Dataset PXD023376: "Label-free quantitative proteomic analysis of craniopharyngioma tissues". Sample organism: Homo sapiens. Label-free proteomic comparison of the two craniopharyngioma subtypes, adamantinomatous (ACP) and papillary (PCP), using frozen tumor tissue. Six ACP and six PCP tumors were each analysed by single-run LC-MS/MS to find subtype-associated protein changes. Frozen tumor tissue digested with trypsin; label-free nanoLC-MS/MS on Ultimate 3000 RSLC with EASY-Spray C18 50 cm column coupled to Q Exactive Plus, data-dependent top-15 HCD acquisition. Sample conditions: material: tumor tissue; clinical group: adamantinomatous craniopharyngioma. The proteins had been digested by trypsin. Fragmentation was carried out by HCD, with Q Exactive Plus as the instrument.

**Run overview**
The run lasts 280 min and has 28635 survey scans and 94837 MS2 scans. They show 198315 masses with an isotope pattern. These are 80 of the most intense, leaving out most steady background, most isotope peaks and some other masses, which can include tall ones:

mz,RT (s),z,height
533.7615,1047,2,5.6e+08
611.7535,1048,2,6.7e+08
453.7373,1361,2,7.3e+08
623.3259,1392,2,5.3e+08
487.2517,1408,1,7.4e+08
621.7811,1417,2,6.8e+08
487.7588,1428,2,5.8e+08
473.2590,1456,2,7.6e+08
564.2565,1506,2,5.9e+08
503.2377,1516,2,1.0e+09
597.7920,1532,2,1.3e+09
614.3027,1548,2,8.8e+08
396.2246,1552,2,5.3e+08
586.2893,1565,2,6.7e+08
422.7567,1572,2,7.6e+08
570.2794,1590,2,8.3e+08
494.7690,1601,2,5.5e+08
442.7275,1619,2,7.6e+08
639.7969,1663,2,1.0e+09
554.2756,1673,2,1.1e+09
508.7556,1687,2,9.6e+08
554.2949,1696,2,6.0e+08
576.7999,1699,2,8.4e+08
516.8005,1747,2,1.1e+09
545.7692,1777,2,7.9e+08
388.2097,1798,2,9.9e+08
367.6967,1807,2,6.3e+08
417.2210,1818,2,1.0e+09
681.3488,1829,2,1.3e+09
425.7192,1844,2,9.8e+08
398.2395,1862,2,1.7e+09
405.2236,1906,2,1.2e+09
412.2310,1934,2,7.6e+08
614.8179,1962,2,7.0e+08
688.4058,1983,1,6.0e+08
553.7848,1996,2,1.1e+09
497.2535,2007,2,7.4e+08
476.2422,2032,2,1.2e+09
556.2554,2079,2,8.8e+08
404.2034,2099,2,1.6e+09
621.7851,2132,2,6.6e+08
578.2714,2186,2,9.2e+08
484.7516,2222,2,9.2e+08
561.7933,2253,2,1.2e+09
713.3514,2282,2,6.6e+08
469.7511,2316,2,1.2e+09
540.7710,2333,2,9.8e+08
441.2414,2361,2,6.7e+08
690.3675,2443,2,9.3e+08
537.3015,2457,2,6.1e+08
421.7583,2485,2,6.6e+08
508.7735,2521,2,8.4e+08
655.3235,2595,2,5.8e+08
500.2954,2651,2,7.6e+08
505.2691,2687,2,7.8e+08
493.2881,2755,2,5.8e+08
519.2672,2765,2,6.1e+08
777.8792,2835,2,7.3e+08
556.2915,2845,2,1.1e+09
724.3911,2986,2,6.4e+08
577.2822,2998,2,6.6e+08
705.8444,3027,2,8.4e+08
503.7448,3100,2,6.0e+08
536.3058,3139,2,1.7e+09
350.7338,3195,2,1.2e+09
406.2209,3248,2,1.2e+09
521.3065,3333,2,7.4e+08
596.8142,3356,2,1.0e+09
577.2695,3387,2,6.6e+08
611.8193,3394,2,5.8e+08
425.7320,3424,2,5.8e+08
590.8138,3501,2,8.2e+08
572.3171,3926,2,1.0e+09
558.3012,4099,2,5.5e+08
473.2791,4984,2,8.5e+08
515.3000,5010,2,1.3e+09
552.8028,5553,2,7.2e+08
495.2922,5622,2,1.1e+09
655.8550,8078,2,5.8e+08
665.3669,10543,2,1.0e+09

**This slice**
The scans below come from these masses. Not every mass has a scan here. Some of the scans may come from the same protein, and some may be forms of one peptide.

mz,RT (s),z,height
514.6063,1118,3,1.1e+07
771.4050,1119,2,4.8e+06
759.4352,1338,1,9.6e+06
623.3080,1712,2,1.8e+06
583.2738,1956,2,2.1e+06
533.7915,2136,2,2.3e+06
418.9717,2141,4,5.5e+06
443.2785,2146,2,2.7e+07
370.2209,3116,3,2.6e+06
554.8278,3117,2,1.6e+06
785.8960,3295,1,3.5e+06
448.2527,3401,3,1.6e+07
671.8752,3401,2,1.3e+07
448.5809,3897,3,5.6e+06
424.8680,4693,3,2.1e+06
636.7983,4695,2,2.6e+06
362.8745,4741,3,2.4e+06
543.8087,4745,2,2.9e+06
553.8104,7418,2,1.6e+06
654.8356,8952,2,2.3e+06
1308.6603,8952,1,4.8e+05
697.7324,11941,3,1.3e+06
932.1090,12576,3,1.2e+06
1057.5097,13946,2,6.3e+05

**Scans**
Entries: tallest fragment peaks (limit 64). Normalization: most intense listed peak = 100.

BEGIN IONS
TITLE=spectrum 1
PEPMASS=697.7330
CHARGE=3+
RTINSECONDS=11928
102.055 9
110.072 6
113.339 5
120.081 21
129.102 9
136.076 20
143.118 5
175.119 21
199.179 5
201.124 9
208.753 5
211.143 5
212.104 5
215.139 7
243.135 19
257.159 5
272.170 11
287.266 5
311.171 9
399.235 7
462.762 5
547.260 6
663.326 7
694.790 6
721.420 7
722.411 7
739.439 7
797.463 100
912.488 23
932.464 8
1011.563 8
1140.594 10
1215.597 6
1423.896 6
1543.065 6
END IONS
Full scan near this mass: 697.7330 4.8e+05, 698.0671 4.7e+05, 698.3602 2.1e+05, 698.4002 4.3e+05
What it could be: none found

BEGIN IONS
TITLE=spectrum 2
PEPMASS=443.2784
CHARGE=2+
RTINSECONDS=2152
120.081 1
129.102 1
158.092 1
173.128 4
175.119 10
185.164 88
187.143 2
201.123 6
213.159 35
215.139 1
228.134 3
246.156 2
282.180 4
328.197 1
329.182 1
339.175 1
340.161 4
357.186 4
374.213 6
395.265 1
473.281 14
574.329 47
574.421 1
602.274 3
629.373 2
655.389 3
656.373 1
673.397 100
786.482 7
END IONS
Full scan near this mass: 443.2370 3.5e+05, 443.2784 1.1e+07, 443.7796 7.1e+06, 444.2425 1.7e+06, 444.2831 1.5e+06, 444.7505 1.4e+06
What it could be: no reliable match

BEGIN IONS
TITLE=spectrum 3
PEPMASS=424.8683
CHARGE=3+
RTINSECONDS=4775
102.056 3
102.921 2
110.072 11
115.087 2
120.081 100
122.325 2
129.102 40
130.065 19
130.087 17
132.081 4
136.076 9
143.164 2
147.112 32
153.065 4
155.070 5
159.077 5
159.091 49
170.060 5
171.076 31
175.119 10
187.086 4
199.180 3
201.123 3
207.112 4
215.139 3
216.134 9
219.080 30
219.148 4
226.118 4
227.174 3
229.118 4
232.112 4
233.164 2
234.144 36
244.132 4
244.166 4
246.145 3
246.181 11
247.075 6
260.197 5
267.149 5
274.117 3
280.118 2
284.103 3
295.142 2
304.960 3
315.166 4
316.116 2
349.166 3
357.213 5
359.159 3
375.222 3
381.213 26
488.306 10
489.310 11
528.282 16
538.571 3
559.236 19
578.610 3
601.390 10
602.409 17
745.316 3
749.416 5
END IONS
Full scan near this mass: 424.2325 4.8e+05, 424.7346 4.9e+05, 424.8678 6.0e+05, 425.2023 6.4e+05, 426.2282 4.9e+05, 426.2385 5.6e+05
What it could be: {"KDAEDWFFSK": 0.99}
Assignments: 120.081 (imm F); 159.091 (imm W); 129.102 (y1-H2O); 234.144 (y2); 147.112 (y1); 381.213 (y3); 559.236 (b5); 130.087 (y1-NH3); 528.282 (y4); 216.134 (a2); 267.149 (internal FF-CO); 226.118 (b2-H2O); 244.132 (b2); 315.166 (b3); 745.316 (b6); 102.056 (imm E); 349.166 (y5-NH3++); 295.142 (internal FF); 316.116 (internal DAE); 280.118 (b5++)

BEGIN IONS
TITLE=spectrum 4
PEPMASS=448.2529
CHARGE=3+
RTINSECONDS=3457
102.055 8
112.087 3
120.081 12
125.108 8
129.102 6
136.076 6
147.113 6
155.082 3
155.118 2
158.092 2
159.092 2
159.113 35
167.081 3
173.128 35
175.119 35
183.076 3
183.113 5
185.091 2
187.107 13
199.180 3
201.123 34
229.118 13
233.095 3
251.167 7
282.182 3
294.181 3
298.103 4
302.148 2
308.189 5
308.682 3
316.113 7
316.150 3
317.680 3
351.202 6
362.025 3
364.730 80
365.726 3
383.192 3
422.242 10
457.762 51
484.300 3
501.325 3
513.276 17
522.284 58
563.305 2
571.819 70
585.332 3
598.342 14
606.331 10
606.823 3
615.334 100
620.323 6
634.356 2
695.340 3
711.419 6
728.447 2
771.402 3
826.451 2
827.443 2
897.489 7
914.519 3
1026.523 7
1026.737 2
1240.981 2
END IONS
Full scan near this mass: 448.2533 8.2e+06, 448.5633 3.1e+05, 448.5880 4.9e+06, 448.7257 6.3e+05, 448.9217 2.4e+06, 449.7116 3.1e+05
What it could be: {"LSVEADINGLRR": 0.99}
Assignments: 615.334 (y11++); 364.730 (y6++); 571.819 (y10++); 522.284 (y9++); 457.762 (y8++); 159.113 (internal SV-CO); 175.119 (y1); 173.128 (a2); 201.123 (b2); 513.276 (y9-H2O++); 598.342 (y5-NH3); 187.107 (internal SV); 229.118 (internal VE); 606.331 (y11-H2O++); 422.242 (y7++); 102.055 (imm E); 316.113 (internal EAD); 1026.523 (y9-NH3); 897.489 (y8-NH3); 251.167 (y4++); 711.419 (y6-NH3); 183.113 (b2-H2O); 308.189 (y5++); 298.103 (internal EAD-H2O); 112.087 (imm R-NH3); 316.150 (internal SVE); 606.823 (y11-NH3++); 914.519 (y8); 282.182 (b3-H2O); 501.325 (y4); 484.300 (y4-NH3); 563.305 (y10-NH3++); 728.447 (y6); 158.092 (y1-NH3); 826.451 (y7-NH3)

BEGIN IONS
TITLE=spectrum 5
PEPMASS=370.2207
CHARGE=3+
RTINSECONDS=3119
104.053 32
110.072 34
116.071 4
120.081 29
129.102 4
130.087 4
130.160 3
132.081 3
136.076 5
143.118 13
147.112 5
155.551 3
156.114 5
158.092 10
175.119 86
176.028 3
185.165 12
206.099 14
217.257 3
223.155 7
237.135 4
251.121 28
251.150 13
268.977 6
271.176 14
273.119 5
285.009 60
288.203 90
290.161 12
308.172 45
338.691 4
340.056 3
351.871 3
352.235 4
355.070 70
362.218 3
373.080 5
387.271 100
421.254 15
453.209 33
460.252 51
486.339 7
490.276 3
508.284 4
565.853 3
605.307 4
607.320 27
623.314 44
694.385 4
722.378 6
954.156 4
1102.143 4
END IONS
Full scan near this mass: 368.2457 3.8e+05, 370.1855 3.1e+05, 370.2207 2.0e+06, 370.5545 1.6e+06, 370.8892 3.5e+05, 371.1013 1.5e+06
What it could be: {"AVHLSDVVLR": 0.99}
Assignments: 387.271 (y3); 288.203 (y2); 175.119 (y1); 308.172 (b3); 623.314 (b6); 110.072 (imm H); 453.209 (internal HLSD); 421.254 (b4); 271.176 (y2-NH3); 251.150 (internal HL); 143.118 (a2); 290.161 (b3-H2O); 158.092 (y1-NH3); 223.155 (internal HL-CO); 486.339 (y4); 722.378 (b7); 508.284 (b5); 605.307 (b6-H2O); 694.385 (a7); 237.135 (internal VH); 490.276 (b5-H2O)

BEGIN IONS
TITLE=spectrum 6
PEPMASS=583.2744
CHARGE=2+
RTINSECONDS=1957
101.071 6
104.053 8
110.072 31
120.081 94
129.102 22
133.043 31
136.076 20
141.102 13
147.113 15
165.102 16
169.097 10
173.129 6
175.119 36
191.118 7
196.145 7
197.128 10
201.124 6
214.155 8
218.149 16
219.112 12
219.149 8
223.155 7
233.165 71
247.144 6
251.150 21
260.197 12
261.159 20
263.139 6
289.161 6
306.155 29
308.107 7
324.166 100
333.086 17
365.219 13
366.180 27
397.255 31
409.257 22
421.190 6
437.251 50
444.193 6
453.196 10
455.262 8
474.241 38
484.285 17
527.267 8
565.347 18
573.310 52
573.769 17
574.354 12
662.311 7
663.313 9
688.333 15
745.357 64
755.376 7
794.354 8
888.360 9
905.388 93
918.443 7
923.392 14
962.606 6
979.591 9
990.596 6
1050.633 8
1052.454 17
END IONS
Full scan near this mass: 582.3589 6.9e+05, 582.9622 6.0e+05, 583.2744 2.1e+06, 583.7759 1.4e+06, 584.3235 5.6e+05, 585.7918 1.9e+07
What it could be: {"IFC[+57.0215]GDVGQNR": 0.99}
Assignments: 120.081 (imm F); 905.388 (y8); 233.165 (a2); 745.357 (y7); 573.310 (y5); 474.241 (y4); 175.119 (y1); 133.043 (imm C(cam)); 261.159 (b2); 1052.454 (y9); 333.086 (internal C[+57.0215]GD); 688.333 (y6); 453.196 (y8++); 888.360 (y8-NH3); 308.107 (internal FC[+57.0215]); 101.071 (imm Q); 444.193 (y8-H2O++); 289.161 (y2); 421.190 (b3)

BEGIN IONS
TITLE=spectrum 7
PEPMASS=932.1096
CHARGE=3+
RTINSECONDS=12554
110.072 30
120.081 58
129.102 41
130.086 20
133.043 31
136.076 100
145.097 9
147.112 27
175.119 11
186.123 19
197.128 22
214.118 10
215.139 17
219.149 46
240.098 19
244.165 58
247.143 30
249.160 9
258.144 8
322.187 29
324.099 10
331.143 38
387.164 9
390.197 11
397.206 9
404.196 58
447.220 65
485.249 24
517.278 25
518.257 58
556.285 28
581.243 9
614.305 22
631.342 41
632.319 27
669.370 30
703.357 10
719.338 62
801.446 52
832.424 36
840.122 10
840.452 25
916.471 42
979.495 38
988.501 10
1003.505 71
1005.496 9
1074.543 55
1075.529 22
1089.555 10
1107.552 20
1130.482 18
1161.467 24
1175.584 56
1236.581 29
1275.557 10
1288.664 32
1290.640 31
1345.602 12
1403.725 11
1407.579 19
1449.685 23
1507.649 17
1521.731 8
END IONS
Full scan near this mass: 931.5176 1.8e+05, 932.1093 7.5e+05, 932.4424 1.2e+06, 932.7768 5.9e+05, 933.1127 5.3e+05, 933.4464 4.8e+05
What it could be: {"AIHYALN[+0.9840]C[+57.0215]C[+57.0215]GLAGGVEQFISDIC[+57.0215]PK": 0.80, "AIHYALNC[+57.0215]C[+57.0215]GLAGGVEQFISDIC[+57.0215]PK as its M+1 isotope": 0.15}
A deamidated peptide is hard to tell from a heavier isotope of the unmodified one.
Assignments for the first candidate: 136.076 (imm Y); 719.338 (y6); 518.257 (internal EQFI); 244.165 (y2); 120.081 (imm F); 404.196 (y3); 129.102 (y1-H2O); 331.143 (internal C[+57.0215]GL); 979.495 (y8); 832.424 (y7); 133.043 (imm C(cam)); 669.370 (b6); 110.072 (imm H); 322.187 (b3); 1236.581 (y10); 556.285 (b5); 147.112 (y1); 517.278 (y4); 485.249 (b4); 1161.467 (b10); 1449.685 (y13); 1107.552 (y9); 130.086 (y1-NH3); 1345.602 (b12); 214.118 (internal GGV); 387.164 (y3-NH3); 581.243 (b10++)

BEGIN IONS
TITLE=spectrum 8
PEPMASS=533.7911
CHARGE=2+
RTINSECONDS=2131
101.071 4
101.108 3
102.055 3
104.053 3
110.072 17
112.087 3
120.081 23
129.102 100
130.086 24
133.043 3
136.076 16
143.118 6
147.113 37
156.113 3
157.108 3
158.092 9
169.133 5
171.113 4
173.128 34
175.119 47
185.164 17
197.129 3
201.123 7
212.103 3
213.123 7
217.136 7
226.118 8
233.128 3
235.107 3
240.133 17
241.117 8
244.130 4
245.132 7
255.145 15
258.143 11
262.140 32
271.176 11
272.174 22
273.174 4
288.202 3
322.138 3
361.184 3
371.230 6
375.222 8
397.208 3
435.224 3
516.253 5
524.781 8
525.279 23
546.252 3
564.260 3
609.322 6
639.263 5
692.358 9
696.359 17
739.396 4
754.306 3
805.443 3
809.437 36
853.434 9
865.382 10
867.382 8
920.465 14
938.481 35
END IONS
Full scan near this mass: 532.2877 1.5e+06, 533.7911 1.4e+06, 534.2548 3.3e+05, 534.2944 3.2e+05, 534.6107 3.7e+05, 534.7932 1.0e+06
What it could be: {"KELSSFIDK": 0.99}
Assignments: 129.102 (y1-H2O); 147.113 (y1); 809.437 (y7); 938.481 (y8); 173.128 (internal LS-CO); 262.140 (y2); 130.086 (y1-NH3); 525.279 (p-NH3++); 120.081 (imm F); 696.359 (y6); 240.133 (b2-H2O); 920.465 (b8); 258.143 (b2); 692.358 (b6); 524.781 (p-H2O++); 375.222 (y3); 241.117 (b2-NH3); 201.123 (internal LS); 371.230 (b3); 609.322 (y5); 244.130 (y2-H2O); 235.107 (internal SF); 102.055 (imm E); 805.443 (b7); 322.138 (internal SSF); 435.224 (internal LSSF); 101.108 (a1)

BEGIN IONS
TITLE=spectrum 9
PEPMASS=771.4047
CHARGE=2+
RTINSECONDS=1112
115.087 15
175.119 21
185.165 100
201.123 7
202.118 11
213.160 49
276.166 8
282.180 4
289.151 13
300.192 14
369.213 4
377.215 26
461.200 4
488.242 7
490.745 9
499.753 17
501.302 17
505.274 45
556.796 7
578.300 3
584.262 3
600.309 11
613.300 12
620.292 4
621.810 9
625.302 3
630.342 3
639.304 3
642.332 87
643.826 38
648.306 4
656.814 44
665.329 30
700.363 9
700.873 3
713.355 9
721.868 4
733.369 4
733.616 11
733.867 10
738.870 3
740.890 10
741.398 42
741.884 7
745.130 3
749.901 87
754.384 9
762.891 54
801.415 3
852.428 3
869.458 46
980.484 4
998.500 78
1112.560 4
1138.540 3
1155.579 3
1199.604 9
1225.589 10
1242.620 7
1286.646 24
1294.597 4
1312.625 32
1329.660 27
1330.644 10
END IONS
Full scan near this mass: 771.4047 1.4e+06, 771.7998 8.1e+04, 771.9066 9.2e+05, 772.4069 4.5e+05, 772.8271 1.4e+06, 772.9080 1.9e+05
What it could be: {"VISSR[+0.9840]EQVHQTTR": 0.90}
Assignments: 185.165 (a2); 642.332 (y5); 998.500 (y8); 762.891 (p-NH3++); 213.160 (b2); 869.458 (y7); 505.274 (y4); 656.814 (y11-NH3++); 741.398 (y6); 1312.625 (y11-NH3); 665.329 (y11++); 1329.660 (y11); 377.215 (y3); 175.119 (y1); 499.753 (y8++); 300.192 (b3); 613.300 (y10-NH3++); 1225.589 (y10-NH3); 621.810 (y10++); 713.355 (y12-NH3++); 490.745 (y8-H2O++); 276.166 (y2); 1242.620 (y10); 201.123 (internal IS); 488.242 (y4-NH3); 721.868 (y12++); 980.484 (y8-H2O); 369.213 (b4-H2O); 461.200 (internal SSR[+0.9840]E); 282.180 (b3-H2O); 852.428 (y7-NH3); 578.300 (y9++); 801.415 (b7); 625.302 (y5-NH3); 1155.579 (y9)

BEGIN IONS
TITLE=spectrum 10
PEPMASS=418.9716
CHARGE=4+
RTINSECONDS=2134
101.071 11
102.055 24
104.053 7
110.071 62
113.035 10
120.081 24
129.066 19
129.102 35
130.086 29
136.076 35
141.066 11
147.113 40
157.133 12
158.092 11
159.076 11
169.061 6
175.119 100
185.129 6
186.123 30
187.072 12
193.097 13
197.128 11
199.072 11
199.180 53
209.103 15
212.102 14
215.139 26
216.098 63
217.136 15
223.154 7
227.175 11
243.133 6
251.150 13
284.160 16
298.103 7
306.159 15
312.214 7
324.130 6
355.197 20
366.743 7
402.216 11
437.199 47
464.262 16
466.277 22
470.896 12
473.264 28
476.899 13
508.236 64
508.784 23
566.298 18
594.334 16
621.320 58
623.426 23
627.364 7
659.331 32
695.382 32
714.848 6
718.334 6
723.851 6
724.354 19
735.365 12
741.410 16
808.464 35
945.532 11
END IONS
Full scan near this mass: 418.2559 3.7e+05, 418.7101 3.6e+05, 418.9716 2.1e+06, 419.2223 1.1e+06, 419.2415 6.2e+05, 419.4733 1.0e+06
What it could be: {"LLEGEDAHLTQYK[+27.9949]K": 0.80}
Assignments: 110.071 (imm H); 199.180 (a2); 147.113 (y1); 129.102 (y1-H2O); 808.464 (y6); 136.076 (imm Y); 659.331 (y11++); 695.382 (y5); 130.086 (y1-NH3); 473.264 (y7++); 102.055 (imm E); 508.784 (y8++); 466.277 (y3); 566.298 (y9++); 594.334 (y4); 464.262 (y7-H2O++); 945.532 (y7); 101.071 (imm Q); 227.175 (b2); 723.851 (y12++); 324.130 (internal DAH); 714.848 (y12-H2O++)

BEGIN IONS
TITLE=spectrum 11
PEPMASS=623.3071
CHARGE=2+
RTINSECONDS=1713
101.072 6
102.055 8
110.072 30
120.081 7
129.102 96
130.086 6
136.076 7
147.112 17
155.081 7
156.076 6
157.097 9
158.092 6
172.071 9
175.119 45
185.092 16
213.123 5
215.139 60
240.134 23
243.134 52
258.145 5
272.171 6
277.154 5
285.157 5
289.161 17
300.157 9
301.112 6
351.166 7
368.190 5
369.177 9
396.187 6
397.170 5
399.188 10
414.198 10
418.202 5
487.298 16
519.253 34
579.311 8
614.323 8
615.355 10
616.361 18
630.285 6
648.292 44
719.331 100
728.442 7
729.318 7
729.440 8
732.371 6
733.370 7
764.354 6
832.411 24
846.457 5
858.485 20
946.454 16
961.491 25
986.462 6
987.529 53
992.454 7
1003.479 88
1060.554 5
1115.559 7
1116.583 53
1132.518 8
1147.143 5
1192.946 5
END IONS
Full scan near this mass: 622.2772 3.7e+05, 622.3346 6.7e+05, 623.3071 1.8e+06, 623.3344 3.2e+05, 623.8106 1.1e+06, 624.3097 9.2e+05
What it could be: {"LEGNLAETENR": 0.99}
Assignments: 719.331 (y6); 1003.479 (y9); 215.139 (a2); 243.134 (b2); 175.119 (y1); 648.292 (y5); 519.253 (y4); 832.411 (y7); 289.161 (y2); 946.454 (y8); 414.198 (b4); 300.157 (b3); 172.071 (internal GN); 1132.518 (y10); 102.055 (imm E); 351.166 (y6-H2O++); 986.462 (y9-NH3); 630.285 (y5-H2O); 158.092 (y1-NH3); 396.187 (b4-H2O); 301.112 (internal EGN); 397.170 (b4-NH3); 285.157 (internal GNL); 418.202 (y3)

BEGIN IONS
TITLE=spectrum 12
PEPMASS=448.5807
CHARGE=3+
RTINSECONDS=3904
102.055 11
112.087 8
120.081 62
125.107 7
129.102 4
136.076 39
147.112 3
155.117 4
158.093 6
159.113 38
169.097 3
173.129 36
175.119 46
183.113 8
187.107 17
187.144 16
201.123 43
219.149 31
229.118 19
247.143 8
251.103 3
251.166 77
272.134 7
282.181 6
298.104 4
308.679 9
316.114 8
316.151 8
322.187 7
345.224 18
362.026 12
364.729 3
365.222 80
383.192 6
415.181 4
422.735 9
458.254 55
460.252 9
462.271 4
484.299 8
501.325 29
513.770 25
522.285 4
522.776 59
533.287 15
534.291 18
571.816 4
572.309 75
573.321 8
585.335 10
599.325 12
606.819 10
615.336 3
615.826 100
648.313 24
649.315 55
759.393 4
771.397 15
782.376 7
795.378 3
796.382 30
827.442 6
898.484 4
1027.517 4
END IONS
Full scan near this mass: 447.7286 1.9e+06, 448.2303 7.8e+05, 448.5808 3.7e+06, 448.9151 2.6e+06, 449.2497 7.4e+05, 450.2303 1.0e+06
Against scan 4, this peptide measures about 0.98 Da heavier. Shared peaks include that scan's b2, y1, y4 and y4++. Shifted by that mass, divided by the ion's charge: that scan's y5++ to 308.679, y6++ to 365.222, y7++ to 422.735, y8++ to 458.254, y9++ to 522.776.
What it could be: {"LSVEADIN[+0.9840]GLRR": 0.99}
Assignments: 615.826 (y11++); 365.222 (y6++); 251.166 (y4++); 572.309 (y10++); 522.776 (y9++); 458.254 (y8++); 175.119 (y1); 201.123 (b2); 159.113 (internal SV-CO); 173.129 (a2); 501.325 (y4); 513.770 (y9-H2O++); 229.118 (internal VE); 187.107 (internal SV); 599.325 (y5-NH3); 102.055 (imm E); 606.819 (y11-H2O++); 422.735 (y7++); 308.679 (y5++); 316.151 (internal SVE); 183.113 (b2-H2O); 484.299 (y4-NH3); 316.114 (internal EAD); 112.087 (imm R-NH3); 282.181 (b3-H2O); 158.093 (y1-NH3); 827.442 (y7-NH3); 298.104 (internal EAD-H2O); 415.181 (internal VEAD); 1027.517 (y9-NH3); 169.097 (internal SV-H2O)

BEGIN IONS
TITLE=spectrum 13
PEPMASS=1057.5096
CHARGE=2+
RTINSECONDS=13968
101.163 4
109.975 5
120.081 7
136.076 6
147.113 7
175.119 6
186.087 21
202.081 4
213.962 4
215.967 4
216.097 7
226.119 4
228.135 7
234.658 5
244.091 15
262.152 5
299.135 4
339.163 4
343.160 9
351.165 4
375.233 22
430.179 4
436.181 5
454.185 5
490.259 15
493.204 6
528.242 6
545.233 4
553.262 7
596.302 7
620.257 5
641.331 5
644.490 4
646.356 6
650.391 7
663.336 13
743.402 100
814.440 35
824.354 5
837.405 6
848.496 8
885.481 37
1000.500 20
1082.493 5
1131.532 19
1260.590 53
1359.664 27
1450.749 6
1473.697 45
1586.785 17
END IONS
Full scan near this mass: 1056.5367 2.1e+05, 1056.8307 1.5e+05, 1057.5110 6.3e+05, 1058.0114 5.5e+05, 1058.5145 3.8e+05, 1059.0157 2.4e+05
What it could be: {"GQVGGEINVEMDAAPGVDLSR": 0.99}
Assignments: 743.402 (y7); 1260.590 (y12); 1473.697 (y14); 885.481 (y9); 814.440 (y8); 1359.664 (y13); 375.233 (y3); 186.087 (b2); 1000.500 (y10); 1131.532 (y11); 1586.785 (y15); 244.091 (internal GGE); 490.259 (y4); 343.160 (internal NVE); 228.135 (internal QV); 837.405 (b9-NH3); 646.356 (y6); 175.119 (y1); 528.242 (b6); 262.152 (y2); 641.331 (b7); 226.119 (internal APG)

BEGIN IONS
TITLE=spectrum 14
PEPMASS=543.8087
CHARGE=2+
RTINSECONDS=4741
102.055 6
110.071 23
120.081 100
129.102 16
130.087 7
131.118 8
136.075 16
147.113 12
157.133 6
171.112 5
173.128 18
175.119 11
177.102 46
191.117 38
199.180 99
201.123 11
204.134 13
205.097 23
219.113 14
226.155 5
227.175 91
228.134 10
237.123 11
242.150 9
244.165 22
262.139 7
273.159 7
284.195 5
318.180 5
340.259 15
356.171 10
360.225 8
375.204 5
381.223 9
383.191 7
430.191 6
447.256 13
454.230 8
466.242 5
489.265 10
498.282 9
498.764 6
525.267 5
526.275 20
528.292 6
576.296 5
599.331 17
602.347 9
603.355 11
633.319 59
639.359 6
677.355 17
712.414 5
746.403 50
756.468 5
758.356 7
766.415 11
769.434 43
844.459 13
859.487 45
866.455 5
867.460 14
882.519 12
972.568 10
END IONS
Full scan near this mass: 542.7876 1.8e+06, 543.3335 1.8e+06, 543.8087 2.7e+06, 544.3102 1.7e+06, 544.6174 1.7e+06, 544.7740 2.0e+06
What it could be: {"GFLGLAFHPK": 0.99}
Assignments: 120.081 (imm F); 177.102 (a2); 769.434 (y7); 205.097 (b2); 110.071 (imm H); 244.165 (y2); 599.331 (y5); 129.102 (y1-H2O); 147.113 (y1); 882.519 (y8); 356.171 (internal AFH); 381.223 (y3); 242.150 (internal GLA); 130.087 (y1-NH3); 528.292 (y4); 712.414 (y6); 284.195 (internal LGL); 375.204 (b4); 226.155 (y2-H2O); 318.180 (b3)

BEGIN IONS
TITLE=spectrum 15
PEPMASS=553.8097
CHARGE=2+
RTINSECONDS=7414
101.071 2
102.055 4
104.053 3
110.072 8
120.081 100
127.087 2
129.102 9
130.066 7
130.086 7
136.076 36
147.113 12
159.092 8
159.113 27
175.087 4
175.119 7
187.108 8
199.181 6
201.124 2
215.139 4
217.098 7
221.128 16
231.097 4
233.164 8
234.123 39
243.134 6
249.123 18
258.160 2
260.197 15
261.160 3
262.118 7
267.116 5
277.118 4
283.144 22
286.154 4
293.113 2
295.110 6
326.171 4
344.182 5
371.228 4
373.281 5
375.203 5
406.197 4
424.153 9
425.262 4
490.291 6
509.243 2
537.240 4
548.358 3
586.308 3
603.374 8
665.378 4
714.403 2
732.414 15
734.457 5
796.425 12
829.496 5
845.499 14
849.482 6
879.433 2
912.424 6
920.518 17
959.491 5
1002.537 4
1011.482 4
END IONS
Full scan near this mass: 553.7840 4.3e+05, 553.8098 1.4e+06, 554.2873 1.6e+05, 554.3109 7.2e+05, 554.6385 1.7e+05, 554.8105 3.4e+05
What it could be: {"NFLELTELK": 0.90}
Assignments: 120.081 (imm F); 234.123 (a2); 260.197 (y2); 732.414 (y6); 845.499 (y7); 147.113 (y1); 129.102 (y1-H2O); 603.374 (y5); 262.118 (b2); 130.086 (y1-NH3); 490.291 (y4); 344.182 (internal ELT); 375.203 (b3); 326.171 (internal ELT-H2O); 102.055 (imm E); 371.228 (y3-H2O); 714.403 (y6-H2O)

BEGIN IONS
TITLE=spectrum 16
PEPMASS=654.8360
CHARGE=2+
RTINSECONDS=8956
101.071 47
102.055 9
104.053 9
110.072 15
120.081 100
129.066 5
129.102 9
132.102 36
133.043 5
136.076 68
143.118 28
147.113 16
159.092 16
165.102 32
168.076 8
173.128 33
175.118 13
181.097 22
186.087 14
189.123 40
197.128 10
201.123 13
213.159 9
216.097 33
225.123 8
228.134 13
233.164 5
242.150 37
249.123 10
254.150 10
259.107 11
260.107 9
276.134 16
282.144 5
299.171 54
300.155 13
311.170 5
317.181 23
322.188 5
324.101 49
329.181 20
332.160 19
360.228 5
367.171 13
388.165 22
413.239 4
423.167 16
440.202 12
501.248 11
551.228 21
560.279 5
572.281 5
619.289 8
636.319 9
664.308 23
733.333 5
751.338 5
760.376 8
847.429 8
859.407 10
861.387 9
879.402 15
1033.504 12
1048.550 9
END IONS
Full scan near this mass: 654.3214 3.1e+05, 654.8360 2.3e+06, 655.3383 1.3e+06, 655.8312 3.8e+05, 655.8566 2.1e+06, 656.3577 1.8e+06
What it could be: {"YC[+57.0215]VQLSQIQGL": 0.99}
Assignments: 136.076 (imm Y); 299.171 (y3-H2O); 324.101 (b2); 101.071 (imm Q); 189.123 (y2); 132.102 (y1); 664.308 (b5); 317.181 (y3); 388.165 (internal C[+57.0215]VQ); 551.228 (b4); 329.181 (internal QLS); 423.167 (b3); 879.402 (b7); 300.155 (y3-NH3); 501.248 (internal C[+57.0215]VQL); 636.319 (a5); 861.387 (b7-H2O); 311.170 (internal QLS-H2O); 751.338 (b6); 733.333 (b6-H2O); 133.043 (imm C(cam)); 413.239 (y4-NH3)

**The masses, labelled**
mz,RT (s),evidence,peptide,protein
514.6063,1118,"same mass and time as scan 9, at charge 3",VISSR[+0.9840]EQVHQTTR,KRT17 (or a close relative)
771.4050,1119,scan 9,VISSR[+0.9840]EQVHQTTR,KRT17 (or a close relative)
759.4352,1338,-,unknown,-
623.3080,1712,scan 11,LEGNLAETENR,KRT17 (or a close relative)
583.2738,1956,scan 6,IFC[+57.0215]GDVGQNR,HHIPL2
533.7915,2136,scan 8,KELSSFIDK,GC
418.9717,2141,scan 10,LLEGEDAHLTQYK[+27.9949]K (uncertain),"KRT17 (or a close relative), if the peptide is right"
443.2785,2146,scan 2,unknown,-
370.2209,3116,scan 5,AVHLSDVVLR,PEX11B
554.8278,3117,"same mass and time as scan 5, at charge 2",AVHLSDVVLR,PEX11B
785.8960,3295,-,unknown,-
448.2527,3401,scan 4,LSVEADINGLRR,KRT17 (or a close relative)
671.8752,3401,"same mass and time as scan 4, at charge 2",LSVEADINGLRR,KRT17 (or a close relative)
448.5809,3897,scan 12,LSVEADIN[+0.9840]GLRR,KRT17 (or a close relative)
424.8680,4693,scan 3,KDAEDWFFSK,KRT17 (or a close relative)
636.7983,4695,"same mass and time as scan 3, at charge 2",KDAEDWFFSK,KRT17 (or a close relative)
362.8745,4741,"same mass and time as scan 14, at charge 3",GFLGLAFHPK,HHIPL2
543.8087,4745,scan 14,GFLGLAFHPK,HHIPL2
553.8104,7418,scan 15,NFLELTELK,ATP6V0A1
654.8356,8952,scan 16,YC[+57.0215]VQLSQIQGL,KRT17 (or a close relative)
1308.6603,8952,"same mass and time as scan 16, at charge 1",YC[+57.0215]VQLSQIQGL,KRT17 (or a close relative)
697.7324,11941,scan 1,unknown,-
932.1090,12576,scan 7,AIHYALN[+0.9840]C[+57.0215]C[+57.0215]GLAGGVEQFISDIC[+57.0215]PK (uncertain),CD9
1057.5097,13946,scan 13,GQVGGEINVEMDAAPGVDLSR,KRT17 (or a close relative)

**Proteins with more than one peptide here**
- Scans 3, 4, 9, 11, 12, 13 and 16: 6 peptides of Keratin, type I cytoskeletal 17 (KRT17, Q04695). These scans cover residues 181-192, 231-251, 269-278, 324-345 and 420-432 of its 432 residues. Scan 10 may belong here too.
- Scans 6 and 14: 2 peptides of HHIP-like protein 2 (HHIPL2, Q6UWX4). These scans cover residues 273-282 and 440-449 of its 724 residues.